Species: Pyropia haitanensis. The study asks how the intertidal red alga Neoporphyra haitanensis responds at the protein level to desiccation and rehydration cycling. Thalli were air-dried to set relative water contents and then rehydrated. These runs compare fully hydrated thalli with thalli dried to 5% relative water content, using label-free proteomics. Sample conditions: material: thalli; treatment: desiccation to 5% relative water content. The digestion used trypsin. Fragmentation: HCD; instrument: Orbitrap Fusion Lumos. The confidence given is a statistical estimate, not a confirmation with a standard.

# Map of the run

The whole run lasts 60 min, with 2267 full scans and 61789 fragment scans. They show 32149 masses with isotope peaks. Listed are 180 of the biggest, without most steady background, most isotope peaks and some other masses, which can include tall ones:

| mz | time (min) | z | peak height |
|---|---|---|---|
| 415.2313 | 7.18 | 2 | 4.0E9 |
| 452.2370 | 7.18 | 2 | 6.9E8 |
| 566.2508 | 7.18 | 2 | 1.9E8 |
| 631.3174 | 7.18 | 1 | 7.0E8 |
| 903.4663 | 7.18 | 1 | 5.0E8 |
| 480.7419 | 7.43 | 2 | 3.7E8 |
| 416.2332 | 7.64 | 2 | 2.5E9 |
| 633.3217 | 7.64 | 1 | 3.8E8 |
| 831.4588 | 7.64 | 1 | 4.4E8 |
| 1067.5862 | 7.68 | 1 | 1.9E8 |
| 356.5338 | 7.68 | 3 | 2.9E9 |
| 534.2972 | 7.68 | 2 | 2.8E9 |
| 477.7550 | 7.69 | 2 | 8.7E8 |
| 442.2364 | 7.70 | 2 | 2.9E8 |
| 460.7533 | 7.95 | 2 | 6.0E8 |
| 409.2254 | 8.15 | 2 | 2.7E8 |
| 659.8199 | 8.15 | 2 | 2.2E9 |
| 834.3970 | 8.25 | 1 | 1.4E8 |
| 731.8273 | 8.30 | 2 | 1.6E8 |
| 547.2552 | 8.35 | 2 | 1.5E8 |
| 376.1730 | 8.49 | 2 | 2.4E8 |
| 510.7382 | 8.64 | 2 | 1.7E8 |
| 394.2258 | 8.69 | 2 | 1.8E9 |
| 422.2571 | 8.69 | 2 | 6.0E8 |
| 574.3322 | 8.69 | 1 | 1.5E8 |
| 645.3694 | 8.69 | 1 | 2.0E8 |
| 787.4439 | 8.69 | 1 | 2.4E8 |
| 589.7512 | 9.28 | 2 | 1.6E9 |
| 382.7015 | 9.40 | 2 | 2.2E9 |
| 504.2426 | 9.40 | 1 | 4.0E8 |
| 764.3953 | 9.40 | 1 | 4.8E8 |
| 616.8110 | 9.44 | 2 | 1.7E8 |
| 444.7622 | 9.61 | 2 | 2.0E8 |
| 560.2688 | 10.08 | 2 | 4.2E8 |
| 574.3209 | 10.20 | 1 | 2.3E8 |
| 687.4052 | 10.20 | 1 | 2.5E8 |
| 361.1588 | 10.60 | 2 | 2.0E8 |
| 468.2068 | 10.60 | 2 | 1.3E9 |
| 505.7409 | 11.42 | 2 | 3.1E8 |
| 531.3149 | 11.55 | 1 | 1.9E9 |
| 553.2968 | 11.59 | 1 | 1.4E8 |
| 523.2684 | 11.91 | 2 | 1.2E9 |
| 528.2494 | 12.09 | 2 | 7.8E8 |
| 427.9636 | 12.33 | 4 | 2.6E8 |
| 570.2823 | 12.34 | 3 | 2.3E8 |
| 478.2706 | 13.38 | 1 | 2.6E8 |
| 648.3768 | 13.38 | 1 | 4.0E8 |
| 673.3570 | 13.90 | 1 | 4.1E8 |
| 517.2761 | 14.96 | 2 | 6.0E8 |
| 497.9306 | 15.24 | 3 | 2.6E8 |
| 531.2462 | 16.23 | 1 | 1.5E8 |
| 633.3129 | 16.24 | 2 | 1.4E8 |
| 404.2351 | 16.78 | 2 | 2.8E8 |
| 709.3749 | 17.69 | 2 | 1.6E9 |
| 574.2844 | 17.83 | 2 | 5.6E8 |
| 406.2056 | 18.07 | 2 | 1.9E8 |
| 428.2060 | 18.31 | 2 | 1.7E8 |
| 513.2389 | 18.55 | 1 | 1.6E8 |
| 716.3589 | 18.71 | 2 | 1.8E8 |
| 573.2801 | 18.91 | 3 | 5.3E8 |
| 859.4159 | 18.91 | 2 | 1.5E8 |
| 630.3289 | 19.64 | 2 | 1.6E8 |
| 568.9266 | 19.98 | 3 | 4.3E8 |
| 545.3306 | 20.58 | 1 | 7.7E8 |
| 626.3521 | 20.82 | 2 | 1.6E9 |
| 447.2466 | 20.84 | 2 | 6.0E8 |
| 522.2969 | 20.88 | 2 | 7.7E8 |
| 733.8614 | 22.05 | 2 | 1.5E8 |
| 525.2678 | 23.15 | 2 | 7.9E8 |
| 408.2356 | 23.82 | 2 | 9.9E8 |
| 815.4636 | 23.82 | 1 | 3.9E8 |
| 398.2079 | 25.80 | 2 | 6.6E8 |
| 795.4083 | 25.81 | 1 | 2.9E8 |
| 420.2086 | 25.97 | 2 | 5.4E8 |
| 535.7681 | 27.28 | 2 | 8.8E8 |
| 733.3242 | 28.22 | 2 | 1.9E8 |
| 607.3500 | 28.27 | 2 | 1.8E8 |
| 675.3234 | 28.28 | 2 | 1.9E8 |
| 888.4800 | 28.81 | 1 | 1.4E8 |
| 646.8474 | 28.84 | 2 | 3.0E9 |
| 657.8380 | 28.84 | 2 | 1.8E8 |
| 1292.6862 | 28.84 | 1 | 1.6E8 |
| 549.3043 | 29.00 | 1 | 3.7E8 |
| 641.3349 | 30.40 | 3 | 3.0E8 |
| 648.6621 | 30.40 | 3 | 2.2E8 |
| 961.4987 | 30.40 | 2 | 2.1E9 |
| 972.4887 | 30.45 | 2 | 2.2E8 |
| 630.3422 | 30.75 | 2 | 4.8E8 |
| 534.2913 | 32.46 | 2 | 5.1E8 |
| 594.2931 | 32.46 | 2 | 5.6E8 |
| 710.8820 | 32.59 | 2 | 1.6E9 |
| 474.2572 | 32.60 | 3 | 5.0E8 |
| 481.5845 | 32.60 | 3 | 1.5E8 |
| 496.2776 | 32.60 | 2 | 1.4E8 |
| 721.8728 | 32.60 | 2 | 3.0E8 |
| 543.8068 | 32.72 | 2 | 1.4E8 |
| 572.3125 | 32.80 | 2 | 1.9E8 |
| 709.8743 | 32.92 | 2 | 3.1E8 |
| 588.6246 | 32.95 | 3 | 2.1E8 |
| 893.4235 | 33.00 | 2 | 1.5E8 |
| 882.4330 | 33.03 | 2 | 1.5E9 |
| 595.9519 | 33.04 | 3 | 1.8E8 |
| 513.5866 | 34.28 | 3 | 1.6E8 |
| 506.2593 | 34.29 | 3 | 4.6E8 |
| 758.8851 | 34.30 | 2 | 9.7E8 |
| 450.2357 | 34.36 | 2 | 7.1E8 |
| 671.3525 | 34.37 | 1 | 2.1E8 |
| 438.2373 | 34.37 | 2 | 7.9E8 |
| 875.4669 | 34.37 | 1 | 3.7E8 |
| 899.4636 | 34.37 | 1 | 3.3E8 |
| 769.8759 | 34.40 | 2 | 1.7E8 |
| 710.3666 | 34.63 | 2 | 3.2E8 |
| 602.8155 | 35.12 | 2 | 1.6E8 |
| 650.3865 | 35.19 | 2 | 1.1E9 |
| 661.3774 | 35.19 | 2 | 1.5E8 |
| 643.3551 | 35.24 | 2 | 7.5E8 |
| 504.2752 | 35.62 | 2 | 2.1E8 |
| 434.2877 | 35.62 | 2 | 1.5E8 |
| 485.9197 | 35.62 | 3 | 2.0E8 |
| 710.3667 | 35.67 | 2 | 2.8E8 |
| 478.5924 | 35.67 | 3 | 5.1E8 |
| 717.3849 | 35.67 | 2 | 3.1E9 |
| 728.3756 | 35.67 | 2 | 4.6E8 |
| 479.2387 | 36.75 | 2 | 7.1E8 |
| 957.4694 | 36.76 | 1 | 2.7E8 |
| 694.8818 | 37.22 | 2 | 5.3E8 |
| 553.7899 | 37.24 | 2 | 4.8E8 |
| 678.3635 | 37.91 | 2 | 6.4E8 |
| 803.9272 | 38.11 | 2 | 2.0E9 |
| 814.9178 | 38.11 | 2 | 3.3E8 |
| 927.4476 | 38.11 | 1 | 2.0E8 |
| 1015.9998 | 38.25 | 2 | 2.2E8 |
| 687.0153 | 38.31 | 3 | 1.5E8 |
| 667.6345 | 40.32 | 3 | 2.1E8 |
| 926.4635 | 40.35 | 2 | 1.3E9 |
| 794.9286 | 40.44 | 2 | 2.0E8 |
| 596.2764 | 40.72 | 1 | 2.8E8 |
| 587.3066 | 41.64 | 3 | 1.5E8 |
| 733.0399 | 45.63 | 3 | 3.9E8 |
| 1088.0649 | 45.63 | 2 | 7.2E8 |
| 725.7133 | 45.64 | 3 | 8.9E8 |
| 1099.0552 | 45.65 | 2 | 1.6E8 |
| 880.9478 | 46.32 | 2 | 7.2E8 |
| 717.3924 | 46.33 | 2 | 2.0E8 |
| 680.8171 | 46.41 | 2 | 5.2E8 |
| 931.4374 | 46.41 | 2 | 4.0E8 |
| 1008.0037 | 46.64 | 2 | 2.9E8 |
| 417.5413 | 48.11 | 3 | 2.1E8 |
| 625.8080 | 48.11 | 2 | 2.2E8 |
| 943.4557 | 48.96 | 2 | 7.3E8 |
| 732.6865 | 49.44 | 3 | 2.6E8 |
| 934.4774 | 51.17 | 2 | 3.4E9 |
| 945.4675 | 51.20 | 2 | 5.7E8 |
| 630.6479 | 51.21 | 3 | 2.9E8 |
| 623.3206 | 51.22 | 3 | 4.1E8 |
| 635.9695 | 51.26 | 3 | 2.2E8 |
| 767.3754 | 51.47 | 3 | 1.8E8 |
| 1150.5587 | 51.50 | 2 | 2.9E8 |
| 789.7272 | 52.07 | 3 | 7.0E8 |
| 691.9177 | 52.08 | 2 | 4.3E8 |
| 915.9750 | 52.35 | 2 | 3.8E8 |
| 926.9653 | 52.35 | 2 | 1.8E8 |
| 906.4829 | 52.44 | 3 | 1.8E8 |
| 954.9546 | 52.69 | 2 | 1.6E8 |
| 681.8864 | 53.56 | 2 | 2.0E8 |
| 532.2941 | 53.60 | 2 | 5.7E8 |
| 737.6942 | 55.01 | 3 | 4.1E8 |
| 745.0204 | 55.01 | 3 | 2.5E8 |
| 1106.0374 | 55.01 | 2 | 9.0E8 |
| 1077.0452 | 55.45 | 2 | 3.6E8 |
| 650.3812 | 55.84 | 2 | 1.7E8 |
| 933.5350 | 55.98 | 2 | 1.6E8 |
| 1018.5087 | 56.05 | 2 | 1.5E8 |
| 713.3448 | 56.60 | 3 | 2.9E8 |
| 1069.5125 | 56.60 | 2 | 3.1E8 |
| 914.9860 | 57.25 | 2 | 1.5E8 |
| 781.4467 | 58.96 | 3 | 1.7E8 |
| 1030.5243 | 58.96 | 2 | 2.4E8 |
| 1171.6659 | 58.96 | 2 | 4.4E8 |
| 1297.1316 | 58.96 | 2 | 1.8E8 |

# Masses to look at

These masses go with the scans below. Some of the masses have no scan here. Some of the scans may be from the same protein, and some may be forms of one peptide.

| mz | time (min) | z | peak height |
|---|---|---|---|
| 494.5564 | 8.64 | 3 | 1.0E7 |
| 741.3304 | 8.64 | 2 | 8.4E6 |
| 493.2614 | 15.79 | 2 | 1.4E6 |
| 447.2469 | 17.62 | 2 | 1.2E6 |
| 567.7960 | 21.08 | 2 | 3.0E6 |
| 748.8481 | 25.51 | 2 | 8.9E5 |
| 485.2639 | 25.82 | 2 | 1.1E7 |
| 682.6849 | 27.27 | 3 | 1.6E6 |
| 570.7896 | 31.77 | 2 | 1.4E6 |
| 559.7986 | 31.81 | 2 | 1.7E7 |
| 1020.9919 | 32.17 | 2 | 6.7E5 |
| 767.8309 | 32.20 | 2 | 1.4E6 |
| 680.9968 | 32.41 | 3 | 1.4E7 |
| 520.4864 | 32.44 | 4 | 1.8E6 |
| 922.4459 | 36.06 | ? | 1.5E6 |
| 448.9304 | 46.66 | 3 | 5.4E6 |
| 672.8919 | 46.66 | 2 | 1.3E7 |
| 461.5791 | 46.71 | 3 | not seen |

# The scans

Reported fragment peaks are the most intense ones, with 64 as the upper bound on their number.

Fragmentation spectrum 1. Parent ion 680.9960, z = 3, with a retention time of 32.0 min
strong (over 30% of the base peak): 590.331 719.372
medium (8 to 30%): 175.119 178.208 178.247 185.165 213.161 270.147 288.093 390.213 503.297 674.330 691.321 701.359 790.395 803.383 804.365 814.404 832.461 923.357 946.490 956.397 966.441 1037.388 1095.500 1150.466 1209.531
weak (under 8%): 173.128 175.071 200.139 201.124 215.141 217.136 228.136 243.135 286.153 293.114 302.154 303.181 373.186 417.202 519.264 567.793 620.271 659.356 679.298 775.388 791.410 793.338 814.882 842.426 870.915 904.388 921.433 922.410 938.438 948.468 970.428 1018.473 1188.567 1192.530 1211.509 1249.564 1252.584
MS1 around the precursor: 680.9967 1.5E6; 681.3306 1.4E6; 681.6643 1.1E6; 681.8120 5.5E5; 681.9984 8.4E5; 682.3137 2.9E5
Proposed sequence: SSLEKEEYENIESISQR (0.99)
Source protein: Chaperone protein dnaK (dnaK, Q06W39, Pyropia haitanensis)
Peak assignments:
mz,ion
173.128,internal SL-CO
175.071,b2
175.119,y1
200.139,internal NI-CO
201.124,internal SL
215.141,internal LE-CO
228.136,internal NI
243.135,internal LE
270.147,b3-H2O
286.153,y2-NH3
293.114,internal EY
303.181,y2
373.186,y3-NH3
390.213,y3
417.202,b4
503.297,y4
590.331,y5
674.330,b6
701.359,y6-H2O
719.372,y6
775.388,a7
803.383,b7
832.461,y7
946.490,y8
966.441,b8
1095.500,b9
1192.530,b10-NH3
1209.531,b10

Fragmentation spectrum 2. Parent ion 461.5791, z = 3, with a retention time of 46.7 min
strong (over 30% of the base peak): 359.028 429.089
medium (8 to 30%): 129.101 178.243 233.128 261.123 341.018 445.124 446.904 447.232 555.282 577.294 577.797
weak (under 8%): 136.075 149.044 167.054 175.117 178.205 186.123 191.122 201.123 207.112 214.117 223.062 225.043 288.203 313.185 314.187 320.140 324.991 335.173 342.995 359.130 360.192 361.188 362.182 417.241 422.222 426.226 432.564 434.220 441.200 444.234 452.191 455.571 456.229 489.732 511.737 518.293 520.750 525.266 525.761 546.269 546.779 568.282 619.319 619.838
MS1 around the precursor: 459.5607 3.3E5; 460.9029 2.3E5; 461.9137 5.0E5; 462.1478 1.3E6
Proposed sequence: TKIEELITELR and a calcium ion in place of two protons (+37.947 Da), position not fixed by the fragments (0.40)
Source protein: Chaperone protein dnaK (dnaK, Q06W39, Pyropia haitanensis), if the peptide is right
Peak assignments:
mz,ion
175.117,y1
288.203,y2
320.140,b5²⁺
417.241,y3
455.571,prec-H2O³⁺
456.229,y7²⁺
518.293,y4
520.750,y8²⁺
568.282,y9-H2O²⁺
577.294,y9²⁺
577.797,y9²⁺ isotope

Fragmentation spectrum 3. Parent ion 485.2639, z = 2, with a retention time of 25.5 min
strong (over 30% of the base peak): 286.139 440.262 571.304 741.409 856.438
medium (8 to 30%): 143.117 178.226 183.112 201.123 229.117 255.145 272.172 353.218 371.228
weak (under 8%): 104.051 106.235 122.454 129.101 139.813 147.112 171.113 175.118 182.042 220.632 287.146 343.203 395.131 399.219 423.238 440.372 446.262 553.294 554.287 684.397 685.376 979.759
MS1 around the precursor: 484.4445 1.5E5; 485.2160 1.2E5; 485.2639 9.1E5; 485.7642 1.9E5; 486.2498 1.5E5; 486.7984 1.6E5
Proposed sequence: LDGIMPAPR (0.99)
Source protein: Chaperone protein dnaK (dnaK, Q06W39, Pyropia haitanensis)
Peak assignments:
mz,ion
104.051,Imm-M
143.117,internal GI-CO
171.113,internal GI
175.118,y1
201.123,a2
220.632,y4²⁺
229.117,b2
255.145,y2-NH3
272.172,y2
286.139,b3
343.203,y3
371.228,a4
399.219,b4
423.238,y4-NH3
440.262,y4
571.304,y5
684.397,y6
741.409,y7
856.438,y8

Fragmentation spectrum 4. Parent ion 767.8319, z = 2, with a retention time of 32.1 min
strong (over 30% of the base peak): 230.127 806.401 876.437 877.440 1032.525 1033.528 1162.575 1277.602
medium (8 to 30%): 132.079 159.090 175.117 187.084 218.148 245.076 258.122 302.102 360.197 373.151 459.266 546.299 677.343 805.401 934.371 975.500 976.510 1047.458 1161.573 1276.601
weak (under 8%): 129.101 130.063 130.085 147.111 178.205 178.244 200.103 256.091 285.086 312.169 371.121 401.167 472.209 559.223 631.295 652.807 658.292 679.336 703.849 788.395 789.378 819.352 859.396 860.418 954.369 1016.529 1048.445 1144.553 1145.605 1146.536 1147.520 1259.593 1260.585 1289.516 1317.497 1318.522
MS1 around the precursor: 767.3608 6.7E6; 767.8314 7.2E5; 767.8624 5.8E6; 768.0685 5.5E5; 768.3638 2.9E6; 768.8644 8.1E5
Proposed sequence: DDGTVIDTDFSEAK and a sodium ion in place of a proton (+21.982 Da), position not fixed by the fragments (0.40)
Source protein: Chaperone protein dnaK (dnaK, Q06W39, Pyropia haitanensis), if the peptide is right
Peak assignments:
mz,ion
129.101,y1-H2O
130.085,y1-NH3
147.111,y1
218.148,y2
371.121,b4-H2O
401.167,y7-H2O²⁺
652.807,y12²⁺
819.352,y7
934.371,y8
954.369,b9
1047.458,y9
1146.536,y10
1289.516,a12
1317.497,b12

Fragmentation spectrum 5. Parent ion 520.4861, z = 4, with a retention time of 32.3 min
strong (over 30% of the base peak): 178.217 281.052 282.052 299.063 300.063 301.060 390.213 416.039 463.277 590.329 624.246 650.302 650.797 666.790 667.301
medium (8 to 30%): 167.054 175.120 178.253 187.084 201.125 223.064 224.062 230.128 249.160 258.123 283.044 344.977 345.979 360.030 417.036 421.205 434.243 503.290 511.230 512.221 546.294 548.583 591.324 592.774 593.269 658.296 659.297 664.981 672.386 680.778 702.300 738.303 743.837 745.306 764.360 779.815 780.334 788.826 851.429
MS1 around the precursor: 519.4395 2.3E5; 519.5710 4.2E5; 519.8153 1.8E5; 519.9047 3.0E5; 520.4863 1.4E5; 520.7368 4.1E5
Proposed sequence: SSLEKEEYENIESISQR, carrying a calcium ion in place of two protons (+37.947 Da) at an undetermined site (0.40)
Source protein: Chaperone protein dnaK (dnaK, Q06W39, Pyropia haitanensis), if the peptide is right
Peak assignments:
mz,ion
175.120,y1
390.213,y3
503.290,y4
590.329,y5
624.246,b10²⁺
680.778,b11²⁺
745.306,b12²⁺
779.815,b13-H2O²⁺
788.826,b13²⁺

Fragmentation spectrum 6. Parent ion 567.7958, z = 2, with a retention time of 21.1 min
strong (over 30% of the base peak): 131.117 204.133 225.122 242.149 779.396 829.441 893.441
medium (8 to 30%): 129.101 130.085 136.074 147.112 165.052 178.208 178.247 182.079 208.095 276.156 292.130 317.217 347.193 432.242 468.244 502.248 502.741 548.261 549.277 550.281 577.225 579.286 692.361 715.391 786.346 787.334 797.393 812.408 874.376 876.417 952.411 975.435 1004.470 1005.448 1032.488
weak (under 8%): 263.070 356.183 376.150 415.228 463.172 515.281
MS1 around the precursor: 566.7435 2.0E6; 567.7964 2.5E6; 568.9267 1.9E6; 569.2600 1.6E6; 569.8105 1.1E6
Proposed sequence: LQNSLM[Oxidation]DIGK (0.99)
Source protein: Chaperone protein dnaK (dnaK, Q06W39, Pyropia haitanensis)
Peak assignments:
mz,ion
129.101,y1-H2O
130.085,y1-NH3
147.112,y1
204.133,y2
225.122,b2-NH3
242.149,b2
263.070,internal M[Oxidation]D
317.217,y3
376.150,internal LM[Oxidation]D
432.242,y4
502.248,y9-H2O²⁺
502.741,y9-NH3²⁺
515.281,y5-CH4SO
692.361,y6
715.391,y7-CH4SO
779.396,y7
829.441,y8-CH4SO
876.417,y8-NH3
893.441,y8
1004.470,y9-NH3

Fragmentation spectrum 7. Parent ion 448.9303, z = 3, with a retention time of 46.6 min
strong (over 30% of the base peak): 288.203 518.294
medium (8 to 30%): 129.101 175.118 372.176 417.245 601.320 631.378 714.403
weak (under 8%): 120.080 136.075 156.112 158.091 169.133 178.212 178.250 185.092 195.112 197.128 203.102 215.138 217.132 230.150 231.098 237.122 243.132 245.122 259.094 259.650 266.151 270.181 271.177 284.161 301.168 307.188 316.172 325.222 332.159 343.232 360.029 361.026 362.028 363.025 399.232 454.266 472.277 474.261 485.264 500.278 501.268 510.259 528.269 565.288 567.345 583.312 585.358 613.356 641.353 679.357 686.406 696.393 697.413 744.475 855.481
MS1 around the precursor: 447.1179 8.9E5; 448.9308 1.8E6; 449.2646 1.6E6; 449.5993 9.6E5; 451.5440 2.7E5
Proposed sequence: TKIEELITELR (0.99)
Source protein: Chaperone protein dnaK (dnaK, Q06W39, Pyropia haitanensis)
Peak assignments:
mz,ion
158.091,y1-NH3
175.118,y1
197.128,internal IT-H2O
203.102,internal TE-CO
215.138,internal IT
230.150,b2
231.098,internal TE
243.132,internal IE
259.094,internal EE
259.650,y4²⁺
271.177,y2-NH3
288.203,y2
307.188,y5-H2O²⁺
325.222,b3-H2O
343.232,b3
372.176,internal IEE
399.232,y3-H2O
417.245,y3
454.266,b4-H2O
472.277,b4
485.264,internal IEEL
500.278,y4-H2O
501.268,y4-NH3
518.294,y4
583.312,b5-H2O
601.320,b5
631.378,y5
686.406,a6
696.393,b6-H2O
714.403,b6

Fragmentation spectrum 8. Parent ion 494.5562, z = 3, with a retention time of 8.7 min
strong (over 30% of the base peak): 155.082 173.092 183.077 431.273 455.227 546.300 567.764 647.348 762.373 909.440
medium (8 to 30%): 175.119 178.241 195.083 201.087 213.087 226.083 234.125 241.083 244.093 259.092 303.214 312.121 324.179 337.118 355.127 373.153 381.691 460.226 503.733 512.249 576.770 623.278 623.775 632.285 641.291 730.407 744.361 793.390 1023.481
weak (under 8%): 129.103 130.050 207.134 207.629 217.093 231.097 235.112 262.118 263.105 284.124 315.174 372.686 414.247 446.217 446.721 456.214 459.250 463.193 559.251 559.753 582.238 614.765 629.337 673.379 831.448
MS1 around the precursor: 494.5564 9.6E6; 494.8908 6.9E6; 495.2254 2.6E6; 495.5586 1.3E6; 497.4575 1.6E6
Proposed sequence: EAEENFDTDQKR (0.99)
Source protein: Chaperone protein dnaK (dnaK, Q06W39, Pyropia haitanensis)
Peak assignments:
mz,ion
173.092,a2
175.119,y1
183.077,b2-H2O
201.087,b2
207.629,y3-NH3²⁺
226.083,internal EN-H2O
231.097,internal EE-CO
234.125,internal NF-CO
241.083,internal EE-H2O
244.093,internal EN
259.092,internal EE
262.118,internal NF
263.105,internal FD
303.214,y2
312.121,b3-H2O
315.174,y5-H2O²⁺
324.179,y5²⁺
372.686,y6-H2O²⁺
381.691,y6²⁺
414.247,y3-NH3
431.273,y3
446.217,y7-H2O²⁺
446.721,y7-H2O²⁺ isotope
455.227,y7²⁺
503.733,y8-NH3²⁺
512.249,y8²⁺
546.300,y4
567.764,y9-H2O²⁺
576.770,y9²⁺
629.337,y5-H2O
632.285,y10-H2O²⁺
641.291,y10²⁺
647.348,y5
744.361,y6-H2O
762.373,y6
909.440,y7
1023.481,y8

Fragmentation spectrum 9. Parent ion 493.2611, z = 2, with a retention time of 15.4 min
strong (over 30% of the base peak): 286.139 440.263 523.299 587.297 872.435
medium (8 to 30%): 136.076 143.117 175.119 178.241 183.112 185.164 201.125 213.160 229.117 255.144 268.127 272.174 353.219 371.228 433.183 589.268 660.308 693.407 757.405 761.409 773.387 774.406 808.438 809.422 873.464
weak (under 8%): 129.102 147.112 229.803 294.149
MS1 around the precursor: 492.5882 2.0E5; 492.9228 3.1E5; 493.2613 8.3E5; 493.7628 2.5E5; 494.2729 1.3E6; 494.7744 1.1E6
Relative to scan 3, this peptide measures about 15.99 Da heavier. Shared peaks include that scan's b2, b3, y1, y2 and y4. Moved by the same mass: that scan's y5 to 587.297, y7 to 757.405, y8 to 872.435.
Proposed sequence: LDGIM[Oxidation]PAPR (0.99)
Source protein: Chaperone protein dnaK (dnaK, Q06W39, Pyropia haitanensis)
Peak assignments:
mz,ion
175.119,y1
201.125,a2
229.117,b2
255.144,y2-NH3
268.127,b3-H2O
272.174,y2
286.139,b3
294.149,y5²⁺
440.263,y4
523.299,y5-CH4SO
587.297,y5
693.407,y7-CH4SO
757.405,y7
872.435,y8

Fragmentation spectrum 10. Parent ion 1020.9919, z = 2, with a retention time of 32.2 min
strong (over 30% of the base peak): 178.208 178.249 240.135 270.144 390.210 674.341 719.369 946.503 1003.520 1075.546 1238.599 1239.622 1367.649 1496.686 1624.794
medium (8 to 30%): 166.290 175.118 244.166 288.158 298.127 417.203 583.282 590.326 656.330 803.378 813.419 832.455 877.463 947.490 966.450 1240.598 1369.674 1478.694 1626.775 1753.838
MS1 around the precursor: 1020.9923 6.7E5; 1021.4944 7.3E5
Same neutral mass as scan 1, at another charge and at about the same time. The peaks in common include scan 1's b7, b8, y1, y3, y5, y6, y7 and y8.
Proposed sequence: SSLEKEEYENIESISQR (0.99)
Source protein: Chaperone protein dnaK (dnaK, Q06W39, Pyropia haitanensis)
Peak assignments:
mz,ion
175.118,y1
270.144,b3-H2O
288.158,b3
390.210,y3
417.203,b4
590.326,y5
656.330,b6-H2O
674.341,b6
719.369,y6
803.378,b7
832.455,y7
946.503,y8
966.450,b8
1075.546,y9
1238.599,y10
1367.649,y11
1478.694,y12-H2O
1496.686,y12
1624.794,y13
1753.838,y14

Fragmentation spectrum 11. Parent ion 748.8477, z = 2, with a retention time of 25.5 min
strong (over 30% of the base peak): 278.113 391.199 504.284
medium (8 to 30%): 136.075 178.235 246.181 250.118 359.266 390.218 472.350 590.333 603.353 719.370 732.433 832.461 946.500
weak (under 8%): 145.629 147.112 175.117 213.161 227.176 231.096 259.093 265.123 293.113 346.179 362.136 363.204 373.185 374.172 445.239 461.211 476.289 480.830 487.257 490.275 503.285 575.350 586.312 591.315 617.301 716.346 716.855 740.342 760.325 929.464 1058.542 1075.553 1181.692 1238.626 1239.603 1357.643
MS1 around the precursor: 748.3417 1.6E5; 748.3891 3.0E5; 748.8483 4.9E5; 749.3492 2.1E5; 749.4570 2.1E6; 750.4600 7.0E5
Relative to scan 1, the neutral mass is about 544.29 Da lighter. The peaks in common include that scan's y1, y4, y5, y6, y7 and y8. Shifted by that mass: that scan's b7 to 259.093 (b2 here).
Proposed sequence: EEYENIESISQR (0.99)
Source protein: Chaperone protein dnaK (dnaK, Q06W39, Pyropia haitanensis)
Peak assignments:
mz,ion
136.075,Imm-Y
175.117,y1
231.096,a2
259.093,b2
373.185,y3-NH3
503.285,y4
590.333,y5
719.370,y6
740.342,prec-NH3²⁺
760.325,b6-H2O
832.461,y7
929.464,y8-NH3
946.500,y8
1075.553,y9
1238.626,y10

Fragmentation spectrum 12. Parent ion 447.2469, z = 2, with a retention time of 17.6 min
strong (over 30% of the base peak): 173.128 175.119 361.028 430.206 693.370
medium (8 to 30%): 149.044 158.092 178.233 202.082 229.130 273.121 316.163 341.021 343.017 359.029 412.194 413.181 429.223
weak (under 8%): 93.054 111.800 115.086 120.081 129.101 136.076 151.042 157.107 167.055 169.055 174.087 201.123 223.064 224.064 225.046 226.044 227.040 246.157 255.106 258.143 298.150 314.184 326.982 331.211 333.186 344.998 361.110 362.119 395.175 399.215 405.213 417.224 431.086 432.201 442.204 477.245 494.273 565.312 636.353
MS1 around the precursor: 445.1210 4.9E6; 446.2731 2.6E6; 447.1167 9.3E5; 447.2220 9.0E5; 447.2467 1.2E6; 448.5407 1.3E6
Proposed sequence: SLGAAYGVR (0.99)
Source protein: Uncharacterized protein (I4F81_005778, A0ACC3C092, Pyropia yezoensis)
Peak assignments:
mz,ion
136.076,Imm-Y
157.107,y1-H2O
158.092,y1-NH3
173.128,a2
175.119,y1
201.123,b2
258.143,b3
314.184,y3-NH3
331.211,y3
477.245,y4-NH3
494.273,y4
565.312,y5
636.353,y6
693.370,y7

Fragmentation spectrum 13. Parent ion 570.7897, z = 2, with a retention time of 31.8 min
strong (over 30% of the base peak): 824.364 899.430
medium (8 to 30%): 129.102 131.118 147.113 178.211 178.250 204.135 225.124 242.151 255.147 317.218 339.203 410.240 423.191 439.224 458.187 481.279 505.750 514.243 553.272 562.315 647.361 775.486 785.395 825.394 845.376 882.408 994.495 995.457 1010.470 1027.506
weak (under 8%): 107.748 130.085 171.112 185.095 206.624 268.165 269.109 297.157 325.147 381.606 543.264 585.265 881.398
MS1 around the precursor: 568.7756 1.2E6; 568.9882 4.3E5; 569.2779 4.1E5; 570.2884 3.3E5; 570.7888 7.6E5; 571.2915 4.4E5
Compared with scan 6, the neutral mass is about 5.99 Da heavier. The peaks in common include scan 6's b2, y1, y2 and y3. Shifted by that mass: that scan's y7 to 785.395, y8 to 899.430.
Proposed sequence: LQNSLMDIGK with a sodium ion in place of a proton (+21.982 Da); the site is not settled (0.90)
Source protein: Chaperone protein dnaK (dnaK, Q06W39, Pyropia haitanensis)
Peak assignments:
mz,ion
129.102,y1-H2O
130.085,y1-NH3
147.113,y1
171.112,internal IG
204.135,y2
225.124,b2-NH3
242.151,b2
317.218,y3
514.243,y9²⁺
585.265,y5
785.395,y7
824.364,b7
882.408,y8-NH3
899.430,y8
1010.470,y9-NH3

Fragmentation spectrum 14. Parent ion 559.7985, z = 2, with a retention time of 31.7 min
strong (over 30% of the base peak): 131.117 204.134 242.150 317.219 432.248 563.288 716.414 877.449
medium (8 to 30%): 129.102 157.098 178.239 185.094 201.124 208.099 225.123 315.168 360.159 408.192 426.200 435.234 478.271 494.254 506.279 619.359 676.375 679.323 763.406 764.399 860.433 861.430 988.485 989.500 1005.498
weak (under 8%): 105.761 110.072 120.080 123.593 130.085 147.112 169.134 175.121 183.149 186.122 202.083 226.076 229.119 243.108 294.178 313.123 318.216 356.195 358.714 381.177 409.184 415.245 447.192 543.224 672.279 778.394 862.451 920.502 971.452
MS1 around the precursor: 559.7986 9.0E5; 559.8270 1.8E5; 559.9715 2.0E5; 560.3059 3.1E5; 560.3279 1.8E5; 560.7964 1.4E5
Compared with scan 6, this peptide measures about 15.99 Da lighter. The peaks in common include that scan's b2, y1, y2, y3 and y4. Shifted by that mass: that scan's y6 to 676.375, y7 to 763.406, y8 to 877.449.
Proposed sequence: LQNSLMDIGK (0.99)
Source protein: Chaperone protein dnaK (dnaK, Q06W39, Pyropia haitanensis)
Peak assignments:
mz,ion
129.102,y1-H2O
130.085,y1-NH3
147.112,y1
201.124,internal SL
202.083,internal NS
204.134,y2
225.123,b2-NH3
229.119,internal DI
242.150,b2
243.108,internal QN
315.168,internal NSL
317.219,y3
356.195,b3
360.159,internal LMD
426.200,b4-NH3
432.248,y4
447.192,internal SLMD
494.254,y9-H2O²⁺
563.288,y5
676.375,y6
763.406,y7
860.433,y8-NH3
861.430,y8-NH3 isotope
877.449,y8
988.485,y9-NH3
1005.498,y9

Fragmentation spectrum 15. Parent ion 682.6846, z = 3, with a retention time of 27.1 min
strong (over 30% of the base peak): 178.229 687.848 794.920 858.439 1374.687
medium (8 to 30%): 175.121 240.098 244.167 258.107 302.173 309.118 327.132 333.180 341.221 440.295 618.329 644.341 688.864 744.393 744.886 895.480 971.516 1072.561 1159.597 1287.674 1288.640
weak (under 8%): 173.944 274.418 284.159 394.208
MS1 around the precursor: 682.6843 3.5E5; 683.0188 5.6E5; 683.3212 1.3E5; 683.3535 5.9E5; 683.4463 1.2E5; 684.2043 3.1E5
Proposed sequence: EQSITISGASTLPKDDVER (0.99)
Source protein: Chaperone protein dnaK (dnaK, Q06W39, Pyropia haitanensis)
Peak assignments:
mz,ion
175.121,y1
240.098,b2-H2O
258.107,b2
302.173,internal SIT
327.132,b3-H2O
644.341,y12²⁺
687.848,y13²⁺
744.393,y14²⁺
794.920,y15²⁺
858.439,y7
971.516,y8
1072.561,y9
1159.597,y10
1287.674,y12
1374.687,y13

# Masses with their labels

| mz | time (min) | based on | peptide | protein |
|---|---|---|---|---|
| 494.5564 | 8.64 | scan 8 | EAEENFDTDQKR | dnaK |
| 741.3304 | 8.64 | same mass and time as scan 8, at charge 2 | EAEENFDTDQKR | dnaK |
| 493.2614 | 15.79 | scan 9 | LDGIM[Oxidation]PAPR | dnaK |
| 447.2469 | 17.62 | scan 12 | SLGAAYGVR | Uncharacterized protein (A0ACC3C092) |
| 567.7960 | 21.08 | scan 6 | LQNSLM[Oxidation]DIGK | dnaK |
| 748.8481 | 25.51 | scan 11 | EEYENIESISQR | dnaK |
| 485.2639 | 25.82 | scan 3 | LDGIMPAPR | dnaK |
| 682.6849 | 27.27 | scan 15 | EQSITISGASTLPKDDVER | dnaK |
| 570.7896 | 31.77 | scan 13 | LQNSLMDIGK + a sodium ion in place of a proton (+21.982 Da) (site open) | dnaK |
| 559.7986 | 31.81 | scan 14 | LQNSLMDIGK | dnaK |
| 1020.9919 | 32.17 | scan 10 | SSLEKEEYENIESISQR | dnaK |
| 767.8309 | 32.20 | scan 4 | DDGTVIDTDFSEAK plus a sodium ion in place of a proton (+21.982 Da), site not determined (only a guess) | dnaK, if the peptide is right |
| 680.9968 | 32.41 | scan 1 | SSLEKEEYENIESISQR | dnaK |
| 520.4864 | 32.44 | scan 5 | SSLEKEEYENIESISQR with a calcium ion in place of two protons (+37.947 Da) (unlocalised) (only a guess) | dnaK, if the peptide is right |
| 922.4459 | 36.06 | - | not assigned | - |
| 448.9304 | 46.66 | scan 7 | TKIEELITELR | dnaK |
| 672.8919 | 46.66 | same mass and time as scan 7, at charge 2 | TKIEELITELR | dnaK |
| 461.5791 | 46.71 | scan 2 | TKIEELITELR and a calcium ion in place of two protons (+37.947 Da), position not fixed by the fragments (only a guess) | dnaK, if the peptide is right |

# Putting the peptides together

- Scans 1, 3, 6, 7, 8, 9, 10, 11, 13, 14 and 15: 7 peptides of Chaperone protein dnaK (dnaK, Q06W39, Pyropia haitanensis). These scans cover residues 453-461, 490-508, 512-523 and 557-594 of its 621 residues. Scans 2, 4 and 5 may belong here too.